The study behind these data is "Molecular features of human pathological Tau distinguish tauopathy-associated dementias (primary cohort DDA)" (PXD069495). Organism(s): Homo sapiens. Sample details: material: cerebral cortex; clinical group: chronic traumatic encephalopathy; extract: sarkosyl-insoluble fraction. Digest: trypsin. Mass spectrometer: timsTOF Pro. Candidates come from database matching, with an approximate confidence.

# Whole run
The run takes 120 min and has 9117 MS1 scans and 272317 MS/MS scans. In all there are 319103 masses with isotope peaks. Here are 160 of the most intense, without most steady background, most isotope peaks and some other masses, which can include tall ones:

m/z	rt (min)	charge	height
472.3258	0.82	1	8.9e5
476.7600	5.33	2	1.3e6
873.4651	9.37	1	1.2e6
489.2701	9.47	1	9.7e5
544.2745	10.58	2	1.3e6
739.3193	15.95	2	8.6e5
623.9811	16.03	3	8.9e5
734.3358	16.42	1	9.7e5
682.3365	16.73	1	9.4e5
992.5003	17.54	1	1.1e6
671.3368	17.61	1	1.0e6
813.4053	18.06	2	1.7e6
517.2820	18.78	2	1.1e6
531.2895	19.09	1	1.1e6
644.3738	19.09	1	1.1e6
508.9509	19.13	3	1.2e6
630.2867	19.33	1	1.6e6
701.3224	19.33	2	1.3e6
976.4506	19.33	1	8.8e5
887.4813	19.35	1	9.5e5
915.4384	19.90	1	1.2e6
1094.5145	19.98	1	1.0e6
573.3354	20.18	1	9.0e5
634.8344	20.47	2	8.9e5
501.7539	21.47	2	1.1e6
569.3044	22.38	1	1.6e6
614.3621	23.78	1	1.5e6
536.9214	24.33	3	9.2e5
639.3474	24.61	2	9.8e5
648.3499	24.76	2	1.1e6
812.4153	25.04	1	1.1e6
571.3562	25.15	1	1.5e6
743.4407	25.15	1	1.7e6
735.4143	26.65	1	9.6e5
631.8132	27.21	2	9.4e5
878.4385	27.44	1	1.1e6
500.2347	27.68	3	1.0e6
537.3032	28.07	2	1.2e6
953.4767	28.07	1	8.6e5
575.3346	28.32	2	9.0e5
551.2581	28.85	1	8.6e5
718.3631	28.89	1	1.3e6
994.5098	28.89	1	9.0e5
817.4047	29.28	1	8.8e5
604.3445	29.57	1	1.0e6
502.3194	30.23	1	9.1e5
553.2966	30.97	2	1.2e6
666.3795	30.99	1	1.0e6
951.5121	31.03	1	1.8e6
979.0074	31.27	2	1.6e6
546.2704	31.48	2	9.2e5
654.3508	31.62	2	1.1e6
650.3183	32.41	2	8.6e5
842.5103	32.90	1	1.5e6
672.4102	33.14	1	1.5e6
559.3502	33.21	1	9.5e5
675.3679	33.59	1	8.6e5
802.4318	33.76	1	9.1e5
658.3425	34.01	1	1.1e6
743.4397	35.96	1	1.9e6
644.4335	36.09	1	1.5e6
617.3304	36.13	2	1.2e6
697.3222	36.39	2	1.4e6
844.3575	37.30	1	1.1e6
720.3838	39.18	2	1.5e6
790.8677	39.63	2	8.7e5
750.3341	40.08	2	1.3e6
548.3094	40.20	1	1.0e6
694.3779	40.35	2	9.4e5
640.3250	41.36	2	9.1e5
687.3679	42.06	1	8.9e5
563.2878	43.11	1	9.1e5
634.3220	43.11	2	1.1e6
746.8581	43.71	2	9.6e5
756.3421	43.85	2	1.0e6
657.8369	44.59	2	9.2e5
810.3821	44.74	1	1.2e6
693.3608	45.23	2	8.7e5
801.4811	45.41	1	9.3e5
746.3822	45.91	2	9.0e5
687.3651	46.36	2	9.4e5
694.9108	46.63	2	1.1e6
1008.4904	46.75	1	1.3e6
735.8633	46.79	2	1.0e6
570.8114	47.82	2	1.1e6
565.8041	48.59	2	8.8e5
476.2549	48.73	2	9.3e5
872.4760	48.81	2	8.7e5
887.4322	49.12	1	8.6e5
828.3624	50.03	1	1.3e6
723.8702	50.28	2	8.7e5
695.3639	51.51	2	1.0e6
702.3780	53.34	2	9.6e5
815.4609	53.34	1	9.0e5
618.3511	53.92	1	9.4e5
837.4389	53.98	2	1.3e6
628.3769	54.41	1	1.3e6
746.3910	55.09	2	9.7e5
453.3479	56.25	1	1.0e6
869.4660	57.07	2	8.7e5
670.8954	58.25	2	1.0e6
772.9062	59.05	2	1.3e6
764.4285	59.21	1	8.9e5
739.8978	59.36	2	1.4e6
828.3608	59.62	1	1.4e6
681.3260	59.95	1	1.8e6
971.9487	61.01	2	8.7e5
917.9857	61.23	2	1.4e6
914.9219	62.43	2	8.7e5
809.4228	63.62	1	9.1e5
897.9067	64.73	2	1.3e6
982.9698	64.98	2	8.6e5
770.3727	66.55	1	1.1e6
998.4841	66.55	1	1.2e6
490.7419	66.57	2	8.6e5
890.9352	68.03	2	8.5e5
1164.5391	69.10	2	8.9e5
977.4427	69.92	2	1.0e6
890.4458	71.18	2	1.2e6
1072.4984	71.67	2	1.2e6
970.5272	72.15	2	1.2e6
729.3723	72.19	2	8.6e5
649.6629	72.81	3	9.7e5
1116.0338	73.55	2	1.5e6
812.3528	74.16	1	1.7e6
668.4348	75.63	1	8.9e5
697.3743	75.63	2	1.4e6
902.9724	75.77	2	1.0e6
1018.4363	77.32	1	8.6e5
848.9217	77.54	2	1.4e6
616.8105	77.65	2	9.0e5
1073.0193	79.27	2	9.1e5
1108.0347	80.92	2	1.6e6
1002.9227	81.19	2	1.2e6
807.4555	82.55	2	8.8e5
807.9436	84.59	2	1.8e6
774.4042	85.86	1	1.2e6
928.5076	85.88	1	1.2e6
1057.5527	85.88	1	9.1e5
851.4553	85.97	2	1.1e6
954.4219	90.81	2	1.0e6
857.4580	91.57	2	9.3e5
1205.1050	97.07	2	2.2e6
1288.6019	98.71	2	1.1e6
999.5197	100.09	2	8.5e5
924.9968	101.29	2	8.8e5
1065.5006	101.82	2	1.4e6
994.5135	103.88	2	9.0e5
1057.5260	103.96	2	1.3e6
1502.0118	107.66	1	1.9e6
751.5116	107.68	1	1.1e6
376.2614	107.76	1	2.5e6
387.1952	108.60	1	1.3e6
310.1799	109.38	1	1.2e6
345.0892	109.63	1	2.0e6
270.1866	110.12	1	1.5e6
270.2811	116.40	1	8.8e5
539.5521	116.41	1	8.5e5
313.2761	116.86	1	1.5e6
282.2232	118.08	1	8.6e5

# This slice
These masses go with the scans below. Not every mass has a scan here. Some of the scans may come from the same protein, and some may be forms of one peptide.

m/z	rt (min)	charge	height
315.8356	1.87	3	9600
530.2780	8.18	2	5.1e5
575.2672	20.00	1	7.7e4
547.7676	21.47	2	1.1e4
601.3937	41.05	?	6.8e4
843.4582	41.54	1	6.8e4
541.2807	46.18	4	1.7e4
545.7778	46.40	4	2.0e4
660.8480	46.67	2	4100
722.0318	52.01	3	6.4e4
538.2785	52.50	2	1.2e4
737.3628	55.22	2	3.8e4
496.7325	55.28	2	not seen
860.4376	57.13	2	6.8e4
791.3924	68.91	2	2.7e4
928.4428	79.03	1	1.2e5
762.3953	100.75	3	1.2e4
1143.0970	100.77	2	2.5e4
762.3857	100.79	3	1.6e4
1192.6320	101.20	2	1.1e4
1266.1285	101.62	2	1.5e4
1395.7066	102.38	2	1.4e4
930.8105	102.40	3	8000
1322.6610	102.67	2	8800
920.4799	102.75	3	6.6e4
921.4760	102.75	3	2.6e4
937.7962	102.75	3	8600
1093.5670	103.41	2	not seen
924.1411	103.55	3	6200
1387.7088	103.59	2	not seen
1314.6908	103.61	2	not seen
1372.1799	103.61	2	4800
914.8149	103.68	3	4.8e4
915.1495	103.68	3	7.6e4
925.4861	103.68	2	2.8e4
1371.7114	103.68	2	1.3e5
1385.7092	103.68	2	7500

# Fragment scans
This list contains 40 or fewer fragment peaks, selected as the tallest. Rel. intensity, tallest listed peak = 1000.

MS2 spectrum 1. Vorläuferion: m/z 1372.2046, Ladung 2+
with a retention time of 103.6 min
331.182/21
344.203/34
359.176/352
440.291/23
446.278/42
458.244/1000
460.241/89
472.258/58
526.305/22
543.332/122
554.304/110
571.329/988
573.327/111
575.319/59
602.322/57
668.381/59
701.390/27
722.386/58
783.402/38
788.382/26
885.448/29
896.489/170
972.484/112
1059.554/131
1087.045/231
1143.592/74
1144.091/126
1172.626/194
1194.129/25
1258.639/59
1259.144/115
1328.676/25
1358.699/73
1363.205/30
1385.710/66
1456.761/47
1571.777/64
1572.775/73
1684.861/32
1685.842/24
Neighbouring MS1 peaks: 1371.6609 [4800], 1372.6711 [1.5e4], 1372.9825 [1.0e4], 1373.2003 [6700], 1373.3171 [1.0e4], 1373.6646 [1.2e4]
Candidate peptides:
* NIMVIPDLYLN[Deamidated]AGGVTVSYFEWLK - 99%
Protein: Glutamate dehydrogenase 1, mitochondrial (GLUD1, P00367)
Identified fragments: 331.182 a3 | 344.203 internal-IMV | 359.176 b3 | 446.278 y3 | 458.244 b4 | 543.332 a5 | 554.304 b5-NH3 | 571.329 b5 | 575.319 y4 | 602.322 internal-PDLYL | 668.381 b6 | 722.386 y5 | 783.402 b7 | 885.448 y6 | 896.489 b8 | 972.484 y7 | 1059.554 b9 | 1087.045 y19++ | 1143.592 y20++ | 1144.091 y20++ 13C | 1172.626 b10 | 1258.639 y22++ | 1259.144 y22++ 13C | 1328.676 y11 | 1358.699 b12 | 1363.205 precursor-H2O++ | 1385.710 y12 | 1456.761 y13 | 1571.777 y14 | 1572.775 y14 13C | 1684.861 y15

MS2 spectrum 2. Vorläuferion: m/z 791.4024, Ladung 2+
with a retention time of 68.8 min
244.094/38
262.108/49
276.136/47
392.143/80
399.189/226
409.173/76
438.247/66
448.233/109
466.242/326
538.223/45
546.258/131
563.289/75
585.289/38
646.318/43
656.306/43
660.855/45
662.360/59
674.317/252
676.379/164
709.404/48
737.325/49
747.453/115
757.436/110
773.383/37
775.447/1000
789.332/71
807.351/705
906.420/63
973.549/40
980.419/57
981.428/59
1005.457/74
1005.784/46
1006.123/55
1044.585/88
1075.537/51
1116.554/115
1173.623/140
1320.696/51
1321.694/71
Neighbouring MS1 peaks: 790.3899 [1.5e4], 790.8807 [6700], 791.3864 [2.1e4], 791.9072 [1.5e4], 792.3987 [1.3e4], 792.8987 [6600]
Candidate peptides:
* HGGTIPIVPTAEFQD - 99%
Protein: Glutamate dehydrogenase 1, mitochondrial (GLUD1, P00367) (or a close relative)
Identified fragments: 244.094 y2-H2O | 276.136 internal-FQ | 392.143 y3-NH3 | 399.189 internal-PTAE | 409.173 y3 | 438.247 a5 | 448.233 b5-H2O | 466.242 b5 | 546.258 internal-PTAEF | 563.289 b6 | 660.855 b13++ | 674.317 internal-PTAEFQ | 676.379 b7 | 747.453 a8 | 757.436 b8-H2O | 775.447 b8 | 807.351 y7 | 906.420 y8 | 973.549 b10 | 1044.585 b11 | 1116.554 y10 | 1173.623 b12 | 1320.696 b13 | 1321.694 b13 13C

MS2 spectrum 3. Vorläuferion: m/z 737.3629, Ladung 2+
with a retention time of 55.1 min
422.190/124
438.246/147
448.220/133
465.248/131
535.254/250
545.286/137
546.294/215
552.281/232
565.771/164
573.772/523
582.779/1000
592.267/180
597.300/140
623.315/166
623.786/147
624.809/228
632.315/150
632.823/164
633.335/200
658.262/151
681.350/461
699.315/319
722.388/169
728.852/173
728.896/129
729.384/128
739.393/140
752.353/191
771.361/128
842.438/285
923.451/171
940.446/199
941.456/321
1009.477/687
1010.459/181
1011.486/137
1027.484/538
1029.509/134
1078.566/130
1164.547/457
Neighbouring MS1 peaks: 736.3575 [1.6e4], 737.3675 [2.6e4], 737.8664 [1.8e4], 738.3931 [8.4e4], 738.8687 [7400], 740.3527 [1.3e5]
Candidate peptides: no reliable match

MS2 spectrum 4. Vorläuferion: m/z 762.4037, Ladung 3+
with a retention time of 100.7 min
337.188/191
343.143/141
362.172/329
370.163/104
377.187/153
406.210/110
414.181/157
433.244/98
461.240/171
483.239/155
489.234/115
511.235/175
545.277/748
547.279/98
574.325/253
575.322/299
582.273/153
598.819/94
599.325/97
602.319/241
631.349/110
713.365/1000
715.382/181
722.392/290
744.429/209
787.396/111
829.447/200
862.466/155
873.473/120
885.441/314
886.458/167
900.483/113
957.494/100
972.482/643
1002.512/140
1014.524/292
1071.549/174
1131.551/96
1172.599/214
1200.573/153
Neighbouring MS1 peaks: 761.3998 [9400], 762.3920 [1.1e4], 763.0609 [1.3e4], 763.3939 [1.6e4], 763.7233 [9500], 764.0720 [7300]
Relative to scan 1, the neutral mass is about 458.21 Da lighter. Shared peaks include that scan's y4, y5, y6 and y7. Moved by the same mass: scan 1's b12 to 900.483 (b8 here).
Candidate peptides:
* IPDLYLNAGGVTVSYFEWLK - 98%
Protein: Glutamate dehydrogenase 1, mitochondrial (GLUD1, P00367) (or a close relative)
Identified fragments: 489.234 internal-PDLY | 574.325 a5 | 575.322 y4 | 602.319 b5 | 722.392 y5 | 829.447 b7 | 885.441 y6 | 900.483 b8 | 957.494 b9 | 972.482 y7 | 1014.524 b10 | 1071.549 y8 | 1172.599 y9

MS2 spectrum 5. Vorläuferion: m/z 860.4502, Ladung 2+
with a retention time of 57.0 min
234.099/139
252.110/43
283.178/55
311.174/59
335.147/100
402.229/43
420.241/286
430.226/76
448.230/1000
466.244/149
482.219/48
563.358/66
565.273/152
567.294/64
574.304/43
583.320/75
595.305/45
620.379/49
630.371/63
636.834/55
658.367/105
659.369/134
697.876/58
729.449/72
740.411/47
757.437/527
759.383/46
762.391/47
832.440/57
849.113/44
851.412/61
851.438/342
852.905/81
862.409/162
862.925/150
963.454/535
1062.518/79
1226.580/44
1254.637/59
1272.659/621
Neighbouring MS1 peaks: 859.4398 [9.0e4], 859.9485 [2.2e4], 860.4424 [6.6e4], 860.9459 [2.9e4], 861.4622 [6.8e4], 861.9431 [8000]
Candidate peptides:
* HGGT[Dehydrated]IPIVPTAEFQDR - 40%
Protein: Glutamate dehydrogenase 1, mitochondrial (GLUD1, P00367), if the peptide is right
Identified fragments: 234.099 b3-H2O | 252.110 b3 | 311.174 internal-GGT[Dehydrated]I | 335.147 b4 | 448.230 b5 | 565.273 y4 | 630.371 a7 | 636.834 y11++ | 658.367 b7 | 757.437 b8 | 851.438 precursor-H2O++ | 963.454 y8 | 1062.518 y9 | 1272.659 y11

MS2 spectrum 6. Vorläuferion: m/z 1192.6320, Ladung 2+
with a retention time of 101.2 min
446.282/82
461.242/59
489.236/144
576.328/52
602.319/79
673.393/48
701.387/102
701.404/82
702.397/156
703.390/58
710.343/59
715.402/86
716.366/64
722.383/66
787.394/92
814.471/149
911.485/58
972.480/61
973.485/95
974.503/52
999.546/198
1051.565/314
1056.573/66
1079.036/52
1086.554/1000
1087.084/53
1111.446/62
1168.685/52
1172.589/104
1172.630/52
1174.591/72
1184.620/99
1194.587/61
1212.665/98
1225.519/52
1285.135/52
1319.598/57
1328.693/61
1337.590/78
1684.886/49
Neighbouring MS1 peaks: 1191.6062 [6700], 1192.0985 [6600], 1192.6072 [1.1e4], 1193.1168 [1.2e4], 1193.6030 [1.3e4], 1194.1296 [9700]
Relative to scan 4, this peptide measures about 99.06 Da heavier. The peaks in common include that scan's y5, y7 and y9. Moved by the same mass: that scan's b5 to 701.387 (b6 here), b8 to 999.546 (b9 here), b9 to 1056.573 (b10 here).
Candidate peptides:
* VIPDLYLNAGGVTVSYFEWLK - 90%
Protein: Glutamate dehydrogenase 1, mitochondrial (GLUD1, P00367) (or a close relative)
Identified fragments: 446.282 y3 | 489.236 internal-PDLY | 602.319 internal-PDLYL | 673.393 a6 | 701.387 b6 | 716.366 internal-PDLYLN | 722.383 y5 | 814.471 b7 | 911.485 b8-NH3 | 972.480 y7 | 999.546 b9 | 1056.573 b10 | 1086.554 y19++ | 1172.589 y9 | 1212.665 b12 | 1328.693 y11

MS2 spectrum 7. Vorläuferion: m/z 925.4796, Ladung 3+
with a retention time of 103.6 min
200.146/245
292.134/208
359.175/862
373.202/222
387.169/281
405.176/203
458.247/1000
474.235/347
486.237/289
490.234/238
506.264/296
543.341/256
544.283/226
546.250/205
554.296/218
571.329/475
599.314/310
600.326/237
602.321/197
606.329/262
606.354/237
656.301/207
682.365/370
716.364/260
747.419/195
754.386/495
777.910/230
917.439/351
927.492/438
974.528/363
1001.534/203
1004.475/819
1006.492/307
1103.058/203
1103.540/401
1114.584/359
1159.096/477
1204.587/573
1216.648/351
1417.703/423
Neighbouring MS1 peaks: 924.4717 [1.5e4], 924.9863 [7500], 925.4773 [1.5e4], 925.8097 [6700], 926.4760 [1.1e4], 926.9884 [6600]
Candidate peptides:
* NIMVIPDLYLNAGGVTVSYFEW[Dioxidation]LK - 35%
Protein: Glutamate dehydrogenase 1, mitochondrial (GLUD1, P00367), if the peptide is right
Identified fragments: 359.175 b3 | 458.247 b4 | 554.296 b5-NH3 | 571.329 b5 | 602.321 internal-PDLYL | 716.364 internal-PDLYLN | 754.386 y5 | 917.439 y6 | 1004.475 y7 | 1103.540 y8 | 1159.096 y20++ | 1204.587 y9 | 1417.703 y12

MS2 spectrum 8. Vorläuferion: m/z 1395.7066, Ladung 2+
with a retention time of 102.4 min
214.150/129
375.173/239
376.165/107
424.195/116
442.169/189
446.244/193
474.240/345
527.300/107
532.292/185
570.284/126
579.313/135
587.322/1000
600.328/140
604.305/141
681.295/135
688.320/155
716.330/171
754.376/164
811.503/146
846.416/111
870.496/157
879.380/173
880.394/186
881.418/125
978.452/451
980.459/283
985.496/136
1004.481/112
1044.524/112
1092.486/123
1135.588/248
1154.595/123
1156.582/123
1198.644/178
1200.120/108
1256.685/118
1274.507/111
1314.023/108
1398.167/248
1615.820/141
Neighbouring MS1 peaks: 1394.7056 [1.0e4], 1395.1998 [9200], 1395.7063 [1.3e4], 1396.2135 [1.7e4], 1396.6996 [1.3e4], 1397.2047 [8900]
Candidate peptides: unidentified

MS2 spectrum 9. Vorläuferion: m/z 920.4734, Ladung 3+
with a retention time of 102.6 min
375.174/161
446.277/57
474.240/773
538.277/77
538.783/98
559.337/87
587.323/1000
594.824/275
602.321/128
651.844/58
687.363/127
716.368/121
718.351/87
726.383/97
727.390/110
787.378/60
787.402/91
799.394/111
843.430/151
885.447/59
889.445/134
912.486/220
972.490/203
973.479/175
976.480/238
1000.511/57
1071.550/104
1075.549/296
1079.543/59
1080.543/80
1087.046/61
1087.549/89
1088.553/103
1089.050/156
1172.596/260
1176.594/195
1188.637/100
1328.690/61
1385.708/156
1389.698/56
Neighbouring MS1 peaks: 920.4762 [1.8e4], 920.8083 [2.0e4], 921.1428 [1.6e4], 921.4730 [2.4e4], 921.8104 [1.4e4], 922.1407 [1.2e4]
Relative to scan 1, the neutral mass is about 16.00 Da heavier. Recurring here: that scan's y3, y6, y7, y11, y12 and y19++. Shifted by that mass: scan 1's b3 to 375.174, b4 to 474.240, b5 to 587.323, b7 to 799.394, b8 to 912.486.
Candidate peptides:
* NIM[Oxidation]VIPDLYLN[Deamidated]AGGVTVSYFEWLK - 70%
* NIM[Oxidation]VIPDLYLNAGGVTVSYFEWLK isolated at M+1 - 20%
Either deamidation, or the instrument picked a heavier isotope.
Protein: Glutamate dehydrogenase 1, mitochondrial (GLUD1, P00367)
Identified fragments (first sequence): 375.174 b3 | 446.277 y3 | 474.240 b4 | 587.323 b5 | 602.321 internal-PDLYL | 799.394 b7 | 885.447 y6 | 912.486 b8 | 972.490 y7 | 1071.550 y8 | 1075.549 b9 | 1087.046 y19++ | 1087.549 y19++ 13C | 1172.596 y9 | 1188.637 b10 | 1328.690 y11 | 1385.708 y12

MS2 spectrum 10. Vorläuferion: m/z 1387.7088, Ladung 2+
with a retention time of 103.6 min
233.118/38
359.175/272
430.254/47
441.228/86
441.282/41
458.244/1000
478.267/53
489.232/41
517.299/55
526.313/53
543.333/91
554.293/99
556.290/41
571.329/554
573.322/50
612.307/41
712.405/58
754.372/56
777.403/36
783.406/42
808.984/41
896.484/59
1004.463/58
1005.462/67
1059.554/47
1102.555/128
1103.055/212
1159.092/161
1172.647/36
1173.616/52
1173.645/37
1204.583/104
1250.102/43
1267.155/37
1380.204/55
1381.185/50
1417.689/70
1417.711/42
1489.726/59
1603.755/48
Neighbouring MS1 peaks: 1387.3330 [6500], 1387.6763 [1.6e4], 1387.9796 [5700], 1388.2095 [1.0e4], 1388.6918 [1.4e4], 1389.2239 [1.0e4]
Compared with scan 1, this peptide measures about 31.01 Da heavier. Shared peaks include scan 1's b3, b4, b5, b7, b8, b9 and b10. Moved by the same mass, divided by the ion's charge: scan 1's y19++ to 1102.555, y20++ to 1159.092.
Candidate peptides:
* NIMVIPDLYLNAGGVTVSYFEW[Dioxidation]LK - 55%
Protein: Glutamate dehydrogenase 1, mitochondrial (GLUD1, P00367), if the peptide is right
Identified fragments: 359.175 b3 | 458.244 b4 | 478.267 y3 | 489.232 internal-PDLY | 543.333 a5 | 554.293 b5-NH3 | 571.329 b5 | 754.372 y5 | 783.406 b7 | 896.484 b8 | 1004.463 y7 | 1005.462 y7 13C | 1059.554 b9 | 1102.555 y19++ | 1103.055 y19++ 13C | 1159.092 y20++ | 1172.647 b10 | 1173.645 b10 13C | 1204.583 y9 | 1417.689 y12

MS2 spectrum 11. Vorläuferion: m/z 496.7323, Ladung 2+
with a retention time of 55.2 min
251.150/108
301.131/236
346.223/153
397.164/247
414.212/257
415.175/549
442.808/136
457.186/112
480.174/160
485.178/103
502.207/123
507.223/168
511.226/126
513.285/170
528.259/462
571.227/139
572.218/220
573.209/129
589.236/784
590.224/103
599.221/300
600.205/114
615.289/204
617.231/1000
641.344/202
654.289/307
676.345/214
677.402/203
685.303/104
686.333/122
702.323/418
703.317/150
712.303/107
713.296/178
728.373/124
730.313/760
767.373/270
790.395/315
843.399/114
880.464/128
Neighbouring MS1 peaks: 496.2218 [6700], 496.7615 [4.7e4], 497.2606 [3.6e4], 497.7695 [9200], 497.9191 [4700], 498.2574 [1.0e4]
Candidate peptides:
* DSNYHLLM - 99%
Protein: Glutamate dehydrogenase 1, mitochondrial (GLUD1, P00367)
Identified fragments: 414.212 internal-YHL | 415.175 internal-NYH | 480.174 b4 | 502.207 internal-SNYH | 513.285 y4 | 528.259 internal-NYHL | 589.236 a5 | 599.221 b5-H2O | 600.205 b5-NH3 | 617.231 b5 | 676.345 y5 | 702.323 a6 | 712.303 b6-H2O | 713.296 b6-NH3 | 730.313 b6 | 790.395 y6 | 843.399 b7

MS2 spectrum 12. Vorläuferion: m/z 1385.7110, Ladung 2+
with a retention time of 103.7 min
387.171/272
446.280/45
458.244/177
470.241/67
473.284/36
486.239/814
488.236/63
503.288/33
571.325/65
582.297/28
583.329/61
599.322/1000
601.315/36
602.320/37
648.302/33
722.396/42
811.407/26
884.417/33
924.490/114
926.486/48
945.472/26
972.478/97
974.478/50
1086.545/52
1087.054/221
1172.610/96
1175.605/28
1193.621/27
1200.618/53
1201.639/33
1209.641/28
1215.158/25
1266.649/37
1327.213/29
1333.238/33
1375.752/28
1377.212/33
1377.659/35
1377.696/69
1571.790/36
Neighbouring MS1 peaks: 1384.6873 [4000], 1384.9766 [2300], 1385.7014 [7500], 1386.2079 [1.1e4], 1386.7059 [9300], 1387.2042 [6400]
Candidate peptides:
* [Formyl]-NIMVIPDLYLNAGGVTVSYFEWLK - 40%
Protein: Glutamate dehydrogenase 1, mitochondrial (GLUD1, P00367), if the peptide is right
Identified fragments: 387.171 b3 | 446.280 y3 | 458.244 a4 | 486.239 b4 | 582.297 b5-NH3 | 599.322 b5 | 602.320 internal-PDLYL | 722.396 y5 | 811.407 b7 | 924.490 b8 | 972.478 y7 | 1086.545 y19++ | 1172.610 y9 | 1200.618 b10 | 1377.212 precursor-NH3++

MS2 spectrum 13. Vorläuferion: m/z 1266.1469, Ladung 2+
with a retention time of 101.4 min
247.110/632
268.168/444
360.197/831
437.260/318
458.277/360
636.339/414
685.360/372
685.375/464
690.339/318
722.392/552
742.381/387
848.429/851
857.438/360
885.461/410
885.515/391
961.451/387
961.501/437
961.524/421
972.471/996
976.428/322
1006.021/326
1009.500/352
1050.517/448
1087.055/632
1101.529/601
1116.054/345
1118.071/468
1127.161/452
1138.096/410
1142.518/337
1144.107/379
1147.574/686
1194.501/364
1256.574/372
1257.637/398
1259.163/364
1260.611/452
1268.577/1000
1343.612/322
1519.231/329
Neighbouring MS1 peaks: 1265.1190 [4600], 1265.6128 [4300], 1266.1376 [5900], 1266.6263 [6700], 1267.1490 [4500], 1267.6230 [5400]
Against scan 6, this peptide measures about 147.03 Da heavier. Recurring here: that scan's y5 and y7. Shifted by that mass: scan 6's b6 to 848.429 (b7 here), b7 to 961.501 (b8 here).
Candidate peptides:
* M[Oxidation]VIPDLYLNAGGVTVSYFEWLK - 90%
Protein: Glutamate dehydrogenase 1, mitochondrial (GLUD1, P00367)
Identified fragments: 247.110 b2 | 360.197 b3 | 685.360 b6 | 722.392 y5 | 848.429 b7 | 885.461 y6 | 961.501 b8 | 972.471 y7 | 1257.637 precursor-NH3++ | 1260.611 b12

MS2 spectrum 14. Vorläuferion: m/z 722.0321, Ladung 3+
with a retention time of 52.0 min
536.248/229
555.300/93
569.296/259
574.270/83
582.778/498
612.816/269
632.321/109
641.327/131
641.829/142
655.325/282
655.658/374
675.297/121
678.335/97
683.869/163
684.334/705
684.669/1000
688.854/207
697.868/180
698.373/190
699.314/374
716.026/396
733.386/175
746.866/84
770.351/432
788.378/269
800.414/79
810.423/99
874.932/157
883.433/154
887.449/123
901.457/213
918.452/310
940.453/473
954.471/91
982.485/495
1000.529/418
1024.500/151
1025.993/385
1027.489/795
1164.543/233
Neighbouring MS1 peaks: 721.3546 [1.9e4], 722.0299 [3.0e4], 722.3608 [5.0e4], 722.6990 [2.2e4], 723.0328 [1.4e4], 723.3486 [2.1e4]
Candidate peptides:
* ISGASEKDIVHSGLAYTMER - 99%
Protein: Glutamate dehydrogenase 1, mitochondrial (GLUD1, P00367)
Identified fragments: 536.248 y4 | 569.296 b11++ | 574.270 y10-NH3++ | 582.778 y10++ | 612.816 b12++ | 632.321 y11++ | 641.327 b13++ | 641.829 b13++ 13C | 655.325 y18+++ | 655.658 y18+++ 13C | 684.334 y19+++ | 684.669 y19+++ 13C | 688.854 y12++ | 697.868 b14++ | 698.373 b14++ 13C | 699.314 y5 | 716.026 precursor-H2O+++ | 733.386 b15++ | 770.351 y6 | 788.378 b8 | 810.423 y14++ | 874.932 y15++ | 883.433 y7 | 901.457 b9 | 918.452 y16++ | 940.453 y8 | 982.485 y18++ | 1000.529 b10 | 1025.993 y19++ | 1027.489 y9 | 1164.543 y10

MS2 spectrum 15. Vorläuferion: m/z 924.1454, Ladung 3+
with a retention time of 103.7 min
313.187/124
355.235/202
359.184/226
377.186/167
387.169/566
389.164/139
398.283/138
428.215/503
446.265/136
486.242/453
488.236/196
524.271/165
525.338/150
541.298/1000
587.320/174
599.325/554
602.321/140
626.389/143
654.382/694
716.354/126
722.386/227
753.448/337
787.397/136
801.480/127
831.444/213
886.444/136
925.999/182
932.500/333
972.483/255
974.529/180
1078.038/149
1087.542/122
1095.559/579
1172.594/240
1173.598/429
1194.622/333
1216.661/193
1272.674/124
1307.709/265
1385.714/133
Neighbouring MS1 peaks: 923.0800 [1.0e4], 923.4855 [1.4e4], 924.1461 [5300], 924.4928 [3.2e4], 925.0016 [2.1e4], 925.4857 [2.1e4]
Candidate peptides:
* [Formyl]-NIMVIPDLYLNAGGVTVSYFEWLK - 40%
Protein: Glutamate dehydrogenase 1, mitochondrial (GLUD1, P00367), if the peptide is right
Identified fragments: 387.169 b3 | 486.242 b4 | 599.325 b5 | 602.321 internal-PDLYL | 722.386 y5 | 972.483 y7 | 1078.038 y19-NH3++ | 1087.542 b9 | 1172.594 y9 | 1385.714 b12

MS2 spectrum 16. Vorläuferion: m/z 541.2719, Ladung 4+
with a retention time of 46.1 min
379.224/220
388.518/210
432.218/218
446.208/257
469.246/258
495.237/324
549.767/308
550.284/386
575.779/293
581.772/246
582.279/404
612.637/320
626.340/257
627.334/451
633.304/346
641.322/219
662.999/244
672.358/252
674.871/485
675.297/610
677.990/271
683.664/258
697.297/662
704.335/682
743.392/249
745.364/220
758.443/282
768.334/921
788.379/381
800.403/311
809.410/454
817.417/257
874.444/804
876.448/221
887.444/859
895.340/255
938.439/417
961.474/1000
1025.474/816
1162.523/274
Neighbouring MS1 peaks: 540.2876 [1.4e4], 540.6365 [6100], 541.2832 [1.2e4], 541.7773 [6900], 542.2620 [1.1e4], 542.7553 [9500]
Compared with scan 14, this peptide measures about 2.02 Da lighter. Shared peaks include that scan's b8 and b13++. Shifted by that mass: scan 14's y5 to 697.297, y6 to 768.334, y8 to 938.439, y9 to 1025.474, y10 to 1162.523.
Candidate peptides:
* ISGASEKDIVHSGLAYT[Dehydrated]M[Oxidation]ER - 60%
* ISGASEKDIVHSGLAYTM[Oxidation]E[Dehydrated]R - 30%
Too few site-determining ions to place the modification firmly.
Protein: Glutamate dehydrogenase 1, mitochondrial (GLUD1, P00367)
Identified fragments (first sequence): 549.767 y10-CH4SO++ | 581.772 y10++ | 633.304 y5-CH4SO | 641.322 b13++ | 683.664 y19+++ | 697.297 y5 | 704.335 y6-CH4SO | 745.364 y13++ | 768.334 y6 | 788.379 b8 | 800.403 y14-H2O++ | 809.410 y14++ | 817.417 y7-CH4SO | 874.444 y8-CH4SO | 938.439 y8 | 961.474 y9-CH4SO | 1025.474 y9 | 1162.523 y10

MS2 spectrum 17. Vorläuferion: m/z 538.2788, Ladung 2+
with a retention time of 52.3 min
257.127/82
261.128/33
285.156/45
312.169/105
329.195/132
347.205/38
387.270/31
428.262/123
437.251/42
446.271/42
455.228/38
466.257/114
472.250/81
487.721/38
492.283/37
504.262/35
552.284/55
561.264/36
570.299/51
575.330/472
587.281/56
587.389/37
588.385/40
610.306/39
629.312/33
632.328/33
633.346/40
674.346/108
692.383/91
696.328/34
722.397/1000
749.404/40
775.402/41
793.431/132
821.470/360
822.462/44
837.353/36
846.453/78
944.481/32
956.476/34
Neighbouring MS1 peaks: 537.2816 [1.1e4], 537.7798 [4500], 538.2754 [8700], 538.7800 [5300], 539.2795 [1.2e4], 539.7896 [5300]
Candidate peptides: unknown

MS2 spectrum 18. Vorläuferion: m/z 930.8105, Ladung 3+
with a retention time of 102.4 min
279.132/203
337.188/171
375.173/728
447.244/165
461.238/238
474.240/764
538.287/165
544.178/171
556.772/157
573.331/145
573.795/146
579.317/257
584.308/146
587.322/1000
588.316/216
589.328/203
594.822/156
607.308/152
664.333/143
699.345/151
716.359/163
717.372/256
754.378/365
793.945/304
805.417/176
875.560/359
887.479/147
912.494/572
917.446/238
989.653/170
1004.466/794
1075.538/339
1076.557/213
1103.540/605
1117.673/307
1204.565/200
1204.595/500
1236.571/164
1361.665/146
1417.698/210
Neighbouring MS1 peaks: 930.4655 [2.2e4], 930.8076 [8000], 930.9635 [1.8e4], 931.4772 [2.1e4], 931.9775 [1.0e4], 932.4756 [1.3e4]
Candidate peptides:
* NIM[Oxidation]VIPDLYLNAGGVTVSYFEW[Dioxidation]LK - 85%
Protein: Glutamate dehydrogenase 1, mitochondrial (GLUD1, P00367)
Identified fragments: 375.173 b3 | 461.238 y3-NH3 | 474.240 b4 | 587.322 b5 | 607.308 y4 | 716.359 internal-PDLYLN | 754.378 y5 | 912.494 b8 | 917.446 y6 | 1004.466 y7 | 1075.538 b9 | 1103.540 y8 | 1204.595 y9 | 1417.698 y12

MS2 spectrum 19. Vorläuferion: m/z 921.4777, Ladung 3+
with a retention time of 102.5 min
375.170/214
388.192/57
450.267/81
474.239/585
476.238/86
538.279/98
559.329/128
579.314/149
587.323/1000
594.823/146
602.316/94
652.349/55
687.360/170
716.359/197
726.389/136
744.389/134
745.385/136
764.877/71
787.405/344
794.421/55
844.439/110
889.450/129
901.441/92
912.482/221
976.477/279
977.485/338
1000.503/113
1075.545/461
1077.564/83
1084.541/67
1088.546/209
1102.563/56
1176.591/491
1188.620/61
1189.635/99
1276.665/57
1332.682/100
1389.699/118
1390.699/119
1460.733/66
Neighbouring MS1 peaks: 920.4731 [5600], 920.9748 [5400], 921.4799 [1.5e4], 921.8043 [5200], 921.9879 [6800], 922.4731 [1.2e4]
Compared with scan 18, this peptide measures about 28.00 Da lighter. The peaks in common include scan 18's b3, b4, b5, b8 and b9. Shifted by that mass: scan 18's y4 to 579.314, y5 to 726.389, y6 to 889.450, y7 to 976.477, y9 to 1176.591.
Candidate peptides:
* NIM[Oxidation]VIPDLYLNAGGVTVSYFEW[Trp->Kynurenin]LK - 85%
Protein: Glutamate dehydrogenase 1, mitochondrial (GLUD1, P00367)
Identified fragments: 375.170 b3 | 450.267 y3 | 474.239 b4 | 538.279 y8++ | 559.329 a5 | 579.314 y4 | 587.323 b5 | 602.316 internal-PDLYL | 716.359 internal-PDLYLN | 726.389 y5 | 844.439 y15++ | 889.450 y6 | 912.482 b8 | 976.477 y7 | 977.485 y7 13C | 1075.545 b9 | 1088.546 y19++ | 1176.591 y9 | 1188.620 b10 | 1332.682 y11 | 1389.699 y12 | 1390.699 y12 13C | 1460.733 y13

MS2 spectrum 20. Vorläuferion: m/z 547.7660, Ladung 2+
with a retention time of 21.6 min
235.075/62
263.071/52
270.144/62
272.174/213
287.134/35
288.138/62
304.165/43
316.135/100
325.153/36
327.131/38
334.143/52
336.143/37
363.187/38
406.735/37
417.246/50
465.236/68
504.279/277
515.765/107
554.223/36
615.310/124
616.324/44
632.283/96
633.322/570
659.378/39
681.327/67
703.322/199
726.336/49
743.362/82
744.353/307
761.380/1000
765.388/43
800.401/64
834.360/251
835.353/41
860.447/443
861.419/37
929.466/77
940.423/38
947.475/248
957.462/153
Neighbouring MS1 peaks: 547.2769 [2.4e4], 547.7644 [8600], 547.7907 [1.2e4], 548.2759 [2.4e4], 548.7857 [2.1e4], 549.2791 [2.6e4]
Candidate peptides:
* M[Oxidation]SVQESLER - 99%
Protein: Glutamate dehydrogenase 1, mitochondrial (GLUD1, P00367)
Identified fragments: 235.075 b2 | 270.144 b3-CH4SO | 287.134 y2-NH3 | 304.165 y2 | 316.135 b3-H2O | 334.143 b3 | 417.246 y3 | 465.236 y8-H2O++ | 504.279 y4 | 515.765 precursor-CH4SO++ | 615.310 y5-H2O | 633.322 y5 | 743.362 y6-H2O | 744.353 y6-NH3 | 761.380 y6 | 860.447 y7 | 929.466 y8-H2O | 947.475 y8

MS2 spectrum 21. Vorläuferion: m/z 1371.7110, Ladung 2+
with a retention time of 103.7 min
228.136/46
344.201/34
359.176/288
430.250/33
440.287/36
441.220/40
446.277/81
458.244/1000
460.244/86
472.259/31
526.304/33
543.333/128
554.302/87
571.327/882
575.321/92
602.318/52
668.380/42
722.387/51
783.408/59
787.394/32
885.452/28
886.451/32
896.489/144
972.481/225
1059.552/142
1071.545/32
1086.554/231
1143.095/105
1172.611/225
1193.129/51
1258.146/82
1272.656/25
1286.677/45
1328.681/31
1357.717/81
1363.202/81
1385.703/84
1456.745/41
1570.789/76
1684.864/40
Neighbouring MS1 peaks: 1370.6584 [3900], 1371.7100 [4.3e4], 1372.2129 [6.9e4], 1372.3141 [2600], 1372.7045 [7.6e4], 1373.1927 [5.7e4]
Compared with scan 1, the neutral mass is about 0.99 Da lighter. Shared peaks include that scan's y3, y4, y5, y6, y7, y11, y12 and y13. Moved by the same mass, divided by the ion's charge: that scan's b12 to 1357.717, y14 to 1570.789, y19++ to 1086.554, y20++ to 1143.095, y22++ to 1258.146.
Candidate peptides:
* NIMVIPDLYLNAGGVTVSYFEWLK - 99%
Protein: Glutamate dehydrogenase 1, mitochondrial (GLUD1, P00367)
Identified fragments: 228.136 b2 | 344.201 internal-IMV | 359.176 b3 | 430.250 a4 | 441.220 b4-NH3 | 446.277 y3 | 458.244 b4 | 543.333 a5 | 554.302 b5-NH3 | 571.327 b5 | 575.321 y4 | 602.318 internal-PDLYL | 668.380 b6 | 722.387 y5 | 783.408 b7 | 885.452 y6 | 896.489 b8 | 972.481 y7 | 1059.552 b9 | 1071.545 y8 | 1086.554 y19++ | 1143.095 y20++ | 1172.611 y9 | 1258.146 y22++ | 1286.677 b11 | 1328.681 y11 | 1357.717 b12 | 1363.202 precursor-NH3++ | 1385.703 y12 | 1456.745 y13 | 1570.789 y14

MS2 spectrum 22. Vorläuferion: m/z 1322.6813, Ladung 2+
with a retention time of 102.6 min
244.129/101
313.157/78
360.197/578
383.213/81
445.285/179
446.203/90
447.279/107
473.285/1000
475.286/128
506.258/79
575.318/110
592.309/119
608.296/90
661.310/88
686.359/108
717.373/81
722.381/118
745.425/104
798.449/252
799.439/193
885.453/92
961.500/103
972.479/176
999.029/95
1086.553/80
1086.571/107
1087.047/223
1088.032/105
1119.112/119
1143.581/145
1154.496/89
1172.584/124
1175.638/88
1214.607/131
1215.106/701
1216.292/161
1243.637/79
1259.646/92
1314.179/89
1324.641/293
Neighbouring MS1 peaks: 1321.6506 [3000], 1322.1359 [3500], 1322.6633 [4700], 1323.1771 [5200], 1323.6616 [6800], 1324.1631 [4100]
Compared with scan 13, the neutral mass is about 113.07 Da heavier. The peaks in common include that scan's y5, y6 and y7. Moved by the same mass: that scan's b7 to 961.500 (b8 here).
Candidate peptides:
* IM[Oxidation]VIPDLYLNAGGVTVSYFEWLK - 90%
Protein: Glutamate dehydrogenase 1, mitochondrial (GLUD1, P00367)
Identified fragments: 360.197 b3 | 445.285 a4 | 473.285 b4 | 575.318 y4 | 722.381 y5 | 798.449 b7 | 885.453 y6 | 961.500 b8 | 972.479 y7 | 1086.553 y19++ | 1172.584 y9 | 1259.646 b11 | 1314.179 precursor-NH3++

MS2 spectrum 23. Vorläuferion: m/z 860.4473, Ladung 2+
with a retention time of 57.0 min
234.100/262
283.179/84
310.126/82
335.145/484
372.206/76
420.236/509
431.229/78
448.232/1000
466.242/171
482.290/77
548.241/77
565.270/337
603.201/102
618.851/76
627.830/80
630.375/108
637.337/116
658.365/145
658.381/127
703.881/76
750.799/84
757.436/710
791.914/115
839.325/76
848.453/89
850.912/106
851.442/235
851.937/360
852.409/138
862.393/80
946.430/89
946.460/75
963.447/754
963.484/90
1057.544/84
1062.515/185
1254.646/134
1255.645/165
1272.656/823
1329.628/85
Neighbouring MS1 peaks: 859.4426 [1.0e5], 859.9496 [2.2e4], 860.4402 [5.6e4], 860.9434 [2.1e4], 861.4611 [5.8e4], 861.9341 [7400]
Candidate peptides:
* HGGT[Dehydrated]IPIVPTAEFQDR - 35%
Protein: Glutamate dehydrogenase 1, mitochondrial (GLUD1, P00367), if the peptide is right
Identified fragments: 234.100 b3-H2O | 335.145 b4 | 420.236 a5 | 448.232 b5 | 548.241 y4-NH3 | 565.270 y4 | 627.830 y11-H2O++ | 630.375 a7 | 658.365 b7 | 757.436 b8 | 791.914 y15++ | 851.442 precursor-H2O++ | 851.937 precursor-NH3++ | 946.430 y8-NH3 | 963.447 y8 | 1062.515 y9 | 1254.646 y11-H2O | 1255.645 y11-NH3 | 1272.656 y11

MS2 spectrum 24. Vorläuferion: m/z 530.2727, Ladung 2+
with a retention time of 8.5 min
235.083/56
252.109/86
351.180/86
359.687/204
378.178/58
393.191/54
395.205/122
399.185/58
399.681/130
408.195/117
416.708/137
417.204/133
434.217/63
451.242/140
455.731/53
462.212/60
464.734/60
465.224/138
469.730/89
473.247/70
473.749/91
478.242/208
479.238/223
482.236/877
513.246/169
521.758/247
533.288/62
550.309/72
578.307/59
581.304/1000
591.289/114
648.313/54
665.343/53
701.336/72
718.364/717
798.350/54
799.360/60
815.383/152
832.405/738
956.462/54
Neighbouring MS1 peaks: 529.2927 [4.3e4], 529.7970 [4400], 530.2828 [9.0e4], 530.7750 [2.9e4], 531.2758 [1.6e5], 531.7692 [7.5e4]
Candidate peptides:
* NLNHVSYGR - 99%
Protein: Glutamate dehydrogenase 1, mitochondrial (GLUD1, P00367) (or a close relative)
Identified fragments: 252.109 internal-NH | 351.180 internal-NHV | 359.687 y6++ | 378.178 y3-NH3 | 395.205 y3 | 408.195 y7-NH3++ | 416.708 y7++ | 434.217 b8-H2O++ | 451.242 a4 | 462.212 b4-NH3 | 464.734 y8-NH3++ | 473.247 y8++ | 479.238 b4 | 482.236 y4 | 521.758 precursor-NH3++ | 550.309 a5 | 578.307 b5 | 581.304 y5 | 648.313 b6-NH3 | 665.343 b6 | 701.336 y6-NH3 | 718.364 y6 | 815.383 y7-NH3 | 832.405 y7

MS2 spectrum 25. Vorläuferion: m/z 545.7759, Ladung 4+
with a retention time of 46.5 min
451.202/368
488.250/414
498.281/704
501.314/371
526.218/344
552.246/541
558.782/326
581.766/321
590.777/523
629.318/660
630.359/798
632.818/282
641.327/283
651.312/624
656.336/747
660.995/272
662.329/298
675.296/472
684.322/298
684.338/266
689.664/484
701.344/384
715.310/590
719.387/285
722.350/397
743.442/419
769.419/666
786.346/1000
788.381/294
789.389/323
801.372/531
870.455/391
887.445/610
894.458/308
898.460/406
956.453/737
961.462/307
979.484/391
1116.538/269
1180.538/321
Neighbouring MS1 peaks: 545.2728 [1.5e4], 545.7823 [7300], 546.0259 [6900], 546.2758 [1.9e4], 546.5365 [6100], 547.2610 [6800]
Compared with scan 14, this peptide measures about 16.00 Da heavier. Shared peaks include that scan's b8 and b13++. Shifted by that mass: scan 14's y4 to 552.246, y5 to 715.310, y6 to 786.346, y8 to 956.453, y10 to 1180.538.
Candidate peptides:
* ISGASEKDIVHSGLAYTM[Oxidation]ER - 90%
Protein: Glutamate dehydrogenase 1, mitochondrial (GLUD1, P00367)
Identified fragments: 451.202 y3 | 488.250 y4-CH4SO | 552.246 y4 | 581.766 y10-H2O++ | 590.777 y10++ | 632.818 b13-NH3++ | 641.327 b13++ | 651.312 y5-CH4SO | 689.664 y19+++ | 715.310 y5 | 722.350 y6-CH4SO | 786.346 y6 | 788.381 b8 | 956.453 y8 | 979.484 y9-CH4SO | 1180.538 y10

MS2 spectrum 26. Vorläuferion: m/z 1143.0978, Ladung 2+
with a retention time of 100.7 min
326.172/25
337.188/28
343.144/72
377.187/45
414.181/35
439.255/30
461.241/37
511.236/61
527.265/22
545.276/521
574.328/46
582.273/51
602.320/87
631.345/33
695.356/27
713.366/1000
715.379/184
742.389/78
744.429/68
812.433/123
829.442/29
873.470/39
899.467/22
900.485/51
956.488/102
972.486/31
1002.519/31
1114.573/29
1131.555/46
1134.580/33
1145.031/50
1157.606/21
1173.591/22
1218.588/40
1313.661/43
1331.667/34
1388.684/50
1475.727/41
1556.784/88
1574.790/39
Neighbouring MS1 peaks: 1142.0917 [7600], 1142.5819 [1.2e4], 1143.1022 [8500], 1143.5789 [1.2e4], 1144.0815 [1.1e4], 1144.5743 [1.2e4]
The same neutral mass as scan 4, at another charge and at about the same time. Recurring here: that scan's b5, b7, b8 and y7.
Candidate peptides:
* IPDLYLNAGGVTVSYFEWLK - 85%
Protein: Glutamate dehydrogenase 1, mitochondrial (GLUD1, P00367) (or a close relative)
Identified fragments: 326.172 b3 | 439.255 b4 | 574.328 a5 | 602.320 b5 | 829.442 b7 | 900.485 b8 | 972.486 y7 | 1134.580 precursor-NH3++

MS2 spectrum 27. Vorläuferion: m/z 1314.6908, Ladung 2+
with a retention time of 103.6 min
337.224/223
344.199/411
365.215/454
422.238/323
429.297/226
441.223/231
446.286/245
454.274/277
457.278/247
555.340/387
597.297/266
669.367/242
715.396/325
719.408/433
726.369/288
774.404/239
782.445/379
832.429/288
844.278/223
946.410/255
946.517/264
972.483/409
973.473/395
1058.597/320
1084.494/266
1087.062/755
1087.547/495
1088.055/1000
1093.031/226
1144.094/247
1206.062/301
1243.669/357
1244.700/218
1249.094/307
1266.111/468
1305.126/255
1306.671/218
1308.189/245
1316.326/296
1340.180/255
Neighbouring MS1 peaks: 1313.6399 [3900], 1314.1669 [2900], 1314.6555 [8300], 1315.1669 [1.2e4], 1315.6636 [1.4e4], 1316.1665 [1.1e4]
Against scan 21, this peptide measures about 114.04 Da lighter. Recurring here: scan 21's y7. Shifted by that mass: scan 21's b4 to 344.199 (b3 here), b5 to 457.278 (b4 here), b7 to 669.367 (b6 here), b8 to 782.445 (b7 here), b12 to 1243.669 (b11 here).
Candidate peptides:
* IMVIPDLYLNAGGVTVSYFEWLK - 65%
Protein: Glutamate dehydrogenase 1, mitochondrial (GLUD1, P00367), if the peptide is right
Identified fragments: 344.199 b3 | 457.278 b4 | 669.367 b6 | 782.445 b7 | 972.483 y7 | 1058.597 b9 | 1243.669 b11

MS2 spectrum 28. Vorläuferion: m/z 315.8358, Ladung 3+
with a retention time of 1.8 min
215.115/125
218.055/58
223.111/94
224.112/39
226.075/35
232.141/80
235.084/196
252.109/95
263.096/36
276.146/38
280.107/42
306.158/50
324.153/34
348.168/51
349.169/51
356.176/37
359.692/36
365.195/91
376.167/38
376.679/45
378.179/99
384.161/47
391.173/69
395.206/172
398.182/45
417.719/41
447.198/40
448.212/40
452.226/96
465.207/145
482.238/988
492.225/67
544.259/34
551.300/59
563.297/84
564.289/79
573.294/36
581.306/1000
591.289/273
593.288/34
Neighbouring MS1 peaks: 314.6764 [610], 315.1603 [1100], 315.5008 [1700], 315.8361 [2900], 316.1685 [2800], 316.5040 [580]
Against scan 24, this peptide measures about 114.05 Da lighter. Recurring here: scan 24's y3, y4, y5 and y6++. Shifted by that mass: that scan's b4 to 365.195 (b3 here), b6 to 551.300 (b5 here).
Candidate peptides:
* LNHVSYGR - 99%
Protein: Glutamate dehydrogenase 1, mitochondrial (GLUD1, P00367) (or a close relative)
Identified fragments: 215.115 y2-NH3 | 232.141 y2 | 252.109 internal-NH | 276.146 b5++ | 348.168 b3-NH3 | 349.169 b6-NH3++ | 359.692 y6++ | 365.195 b3 | 378.179 y3-NH3 | 395.206 y3 | 465.207 y4-NH3 | 482.238 y4 | 551.300 b5 | 563.297 y5-H2O | 564.289 y5-NH3 | 581.306 y5

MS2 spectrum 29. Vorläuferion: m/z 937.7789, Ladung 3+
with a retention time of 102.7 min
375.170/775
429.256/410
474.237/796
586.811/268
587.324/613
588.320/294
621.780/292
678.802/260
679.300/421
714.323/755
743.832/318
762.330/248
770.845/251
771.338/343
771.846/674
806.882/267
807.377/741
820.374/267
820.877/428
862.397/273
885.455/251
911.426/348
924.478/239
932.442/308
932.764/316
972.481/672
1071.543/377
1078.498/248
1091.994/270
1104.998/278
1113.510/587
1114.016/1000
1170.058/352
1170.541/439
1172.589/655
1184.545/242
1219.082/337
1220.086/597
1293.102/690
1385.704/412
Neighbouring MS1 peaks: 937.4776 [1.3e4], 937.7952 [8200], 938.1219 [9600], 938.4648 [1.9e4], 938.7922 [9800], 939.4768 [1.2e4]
Candidate peptides:
* NIM[Oxidation]VIPDLYLNAGGVTVSYFEWLK + an iron(III) ion in place of three protons (+52.911 Da) (site open) - 40%
Protein: Glutamate dehydrogenase 1, mitochondrial (GLUD1, P00367), if the peptide is right
Identified fragments: 375.170 b3 | 429.256 y3-NH3 | 474.237 b4 | 586.811 y9++ | 587.324 b5 | 885.455 y6 | 972.481 y7 | 1071.543 y8 | 1172.589 y9 | 1219.082 y21++ | 1385.704 y12

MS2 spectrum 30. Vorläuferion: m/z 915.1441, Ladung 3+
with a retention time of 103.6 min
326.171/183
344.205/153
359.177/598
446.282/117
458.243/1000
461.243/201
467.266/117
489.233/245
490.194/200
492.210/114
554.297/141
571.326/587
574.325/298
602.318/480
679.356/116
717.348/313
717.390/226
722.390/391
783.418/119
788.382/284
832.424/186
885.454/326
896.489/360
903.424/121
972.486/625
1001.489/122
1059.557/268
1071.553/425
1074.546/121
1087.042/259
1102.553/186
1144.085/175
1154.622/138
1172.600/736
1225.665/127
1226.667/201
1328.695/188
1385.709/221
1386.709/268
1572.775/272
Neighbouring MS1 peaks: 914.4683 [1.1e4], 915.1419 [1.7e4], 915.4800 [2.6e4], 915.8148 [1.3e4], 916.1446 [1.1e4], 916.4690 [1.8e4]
The same neutral mass as scan 1, in a different charge state and at about the same time. The peaks in common include scan 1's b9, y3, y5, y6, y7, y11, y12 and y19++.
Candidate peptides:
* NIMVIPDLYLN[Deamidated]AGGVTVSYFEWLK - 70%
* NIMVIPDLYLNAGGVTVSYFEWLK isolated at M+1 - 25%
Either deamidation, or the instrument picked a heavier isotope.
Protein: Glutamate dehydrogenase 1, mitochondrial (GLUD1, P00367)
Identified fragments (first sequence): 326.171 internal-IPD | 359.177 b3 | 446.282 y3 | 458.243 b4 | 489.233 internal-PDLY | 554.297 b5-NH3 | 571.326 b5 | 602.318 internal-PDLYL | 717.348 internal-PDLYLN[Deamidated] | 722.390 y5 | 783.418 b7 | 885.454 y6 | 896.489 b8 | 972.486 y7 | 1059.557 b9 | 1071.553 y8 | 1087.042 y19++ | 1154.622 b10-H2O | 1172.600 y9 | 1328.695 y11 | 1385.709 y12 | 1386.709 y12 13C

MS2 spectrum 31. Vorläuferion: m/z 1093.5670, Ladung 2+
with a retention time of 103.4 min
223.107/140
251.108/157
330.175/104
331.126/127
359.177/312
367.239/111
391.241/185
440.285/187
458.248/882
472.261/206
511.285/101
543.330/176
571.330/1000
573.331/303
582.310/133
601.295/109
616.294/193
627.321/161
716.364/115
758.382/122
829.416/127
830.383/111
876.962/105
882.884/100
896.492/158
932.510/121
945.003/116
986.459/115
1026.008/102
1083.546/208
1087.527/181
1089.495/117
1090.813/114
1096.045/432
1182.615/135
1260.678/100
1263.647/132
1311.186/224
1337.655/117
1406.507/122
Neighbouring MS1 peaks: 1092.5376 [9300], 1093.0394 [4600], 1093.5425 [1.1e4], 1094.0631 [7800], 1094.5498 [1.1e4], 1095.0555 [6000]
Compared with scan 21, the neutral mass is about 556.29 Da lighter. Shared peaks include that scan's b3, b4, b5 and b8. Shifted by that mass: that scan's y12 to 829.416 (y8 here).
Candidate peptides:
* NIMVIPDLYLNAGGVTVSYF - 90%
Protein: Glutamate dehydrogenase 1, mitochondrial (GLUD1, P00367)
Identified fragments: 359.177 b3 | 458.248 b4 | 571.330 b5 | 616.294 y5 | 716.364 internal-PDLYLN | 829.416 y8 | 896.492 b8

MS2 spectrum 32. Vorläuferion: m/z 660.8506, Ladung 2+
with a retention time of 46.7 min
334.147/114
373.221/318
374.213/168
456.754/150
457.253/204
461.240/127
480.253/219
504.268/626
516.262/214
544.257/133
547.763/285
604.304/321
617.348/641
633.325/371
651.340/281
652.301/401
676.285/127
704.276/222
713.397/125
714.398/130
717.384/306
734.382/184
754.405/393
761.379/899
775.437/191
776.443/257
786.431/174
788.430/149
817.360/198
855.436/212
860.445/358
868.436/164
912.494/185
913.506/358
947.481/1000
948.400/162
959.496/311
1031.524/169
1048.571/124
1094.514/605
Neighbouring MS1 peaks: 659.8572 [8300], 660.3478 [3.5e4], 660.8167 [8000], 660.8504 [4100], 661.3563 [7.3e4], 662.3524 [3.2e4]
Relative to scan 20, the neutral mass is about 226.17 Da heavier. The peaks in common include scan 20's y4, y5, y6, y7 and y8. Shifted by that mass: scan 20's b2 to 461.240 (b4 here).
Candidate peptides:
* LLM[Oxidation]SVQESLER - 99%
Protein: Glutamate dehydrogenase 1, mitochondrial (GLUD1, P00367)
Identified fragments: 374.213 b3 | 461.240 b4 | 504.268 y4 | 547.763 y9++ | 604.304 y10++ | 633.325 y5 | 761.379 y6 | 860.445 y7 | 947.481 y8 | 1094.514 y9

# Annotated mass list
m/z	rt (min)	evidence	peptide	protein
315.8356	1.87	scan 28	LNHVSYGR	GLUD1 (or a close relative)
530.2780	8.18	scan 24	NLNHVSYGR	GLUD1 (or a close relative)
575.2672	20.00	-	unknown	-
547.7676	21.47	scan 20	M[Oxidation]SVQESLER	GLUD1
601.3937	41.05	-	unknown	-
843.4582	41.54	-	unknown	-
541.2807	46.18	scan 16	ISGASEKDIVHSGLAYT[Dehydrated]M[Oxidation]ER (site uncertain)	GLUD1
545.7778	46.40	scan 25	ISGASEKDIVHSGLAYTM[Oxidation]ER	GLUD1
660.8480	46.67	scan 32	LLM[Oxidation]SVQESLER	GLUD1
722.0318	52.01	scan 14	ISGASEKDIVHSGLAYTMER	GLUD1
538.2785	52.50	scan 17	unknown	-
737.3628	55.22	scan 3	unknown	-
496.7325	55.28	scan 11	DSNYHLLM	GLUD1
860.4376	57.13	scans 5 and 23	HGGT[Dehydrated]IPIVPTAEFQDR (only a guess)	GLUD1, if the peptide is right
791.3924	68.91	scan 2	HGGTIPIVPTAEFQD	GLUD1 (or a close relative)
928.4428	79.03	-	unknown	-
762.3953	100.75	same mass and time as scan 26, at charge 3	IPDLYLNAGGVTVSYFEWLK	GLUD1 (or a close relative)
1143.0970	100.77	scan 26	IPDLYLNAGGVTVSYFEWLK	GLUD1 (or a close relative)
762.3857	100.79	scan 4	IPDLYLNAGGVTVSYFEWLK	GLUD1 (or a close relative)
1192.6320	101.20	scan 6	VIPDLYLNAGGVTVSYFEWLK	GLUD1 (or a close relative)
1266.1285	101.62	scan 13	M[Oxidation]VIPDLYLNAGGVTVSYFEWLK	GLUD1
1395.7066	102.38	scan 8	unknown	-
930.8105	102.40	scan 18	NIM[Oxidation]VIPDLYLNAGGVTVSYFEW[Dioxidation]LK	GLUD1
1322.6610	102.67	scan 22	IM[Oxidation]VIPDLYLNAGGVTVSYFEWLK	GLUD1
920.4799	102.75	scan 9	NIM[Oxidation]VIPDLYLN[Deamidated]AGGVTVSYFEWLK (uncertain)	GLUD1
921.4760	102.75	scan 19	NIM[Oxidation]VIPDLYLNAGGVTVSYFEW[Trp->Kynurenin]LK	GLUD1
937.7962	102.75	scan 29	NIM[Oxidation]VIPDLYLNAGGVTVSYFEWLK and an iron(III) ion in place of three protons (+52.911 Da), position not fixed by the fragments (only a guess)	GLUD1, if the peptide is right
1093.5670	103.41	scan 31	NIMVIPDLYLNAGGVTVSYF	GLUD1
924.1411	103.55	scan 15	[Formyl]-NIMVIPDLYLNAGGVTVSYFEWLK (only a guess)	GLUD1, if the peptide is right
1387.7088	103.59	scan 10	NIMVIPDLYLNAGGVTVSYFEW[Dioxidation]LK (uncertain)	GLUD1, if the peptide is right
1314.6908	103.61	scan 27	IMVIPDLYLNAGGVTVSYFEWLK (uncertain)	GLUD1, if the peptide is right
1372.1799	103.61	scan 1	NIMVIPDLYLN[Deamidated]AGGVTVSYFEWLK	GLUD1
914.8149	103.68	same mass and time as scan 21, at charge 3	NIMVIPDLYLNAGGVTVSYFEWLK	GLUD1
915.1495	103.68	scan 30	NIMVIPDLYLN[Deamidated]AGGVTVSYFEWLK (uncertain)	GLUD1
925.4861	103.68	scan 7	NIMVIPDLYLNAGGVTVSYFEW[Dioxidation]LK (only a guess)	GLUD1, if the peptide is right
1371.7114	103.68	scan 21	NIMVIPDLYLNAGGVTVSYFEWLK	GLUD1
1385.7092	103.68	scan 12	[Formyl]-NIMVIPDLYLNAGGVTVSYFEWLK (only a guess)	GLUD1, if the peptide is right

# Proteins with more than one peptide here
- Scans 1, 2, 4, 6, 9, 11, 13, 14, 16, 18, 19, 20, 21, 22, 24, 25, 26, 28, 30, 31 and 32: 13 peptides of Glutamate dehydrogenase 1, mitochondrial (GLUD1, P00367). These scans cover residues 421-453, 461-476, 481-495 and 497-516 of its 558 residues. 5 of the peptides could also come from a close relative. Scans 5, 7, 10, 12, 15, 23, 27 and 29 may belong here too.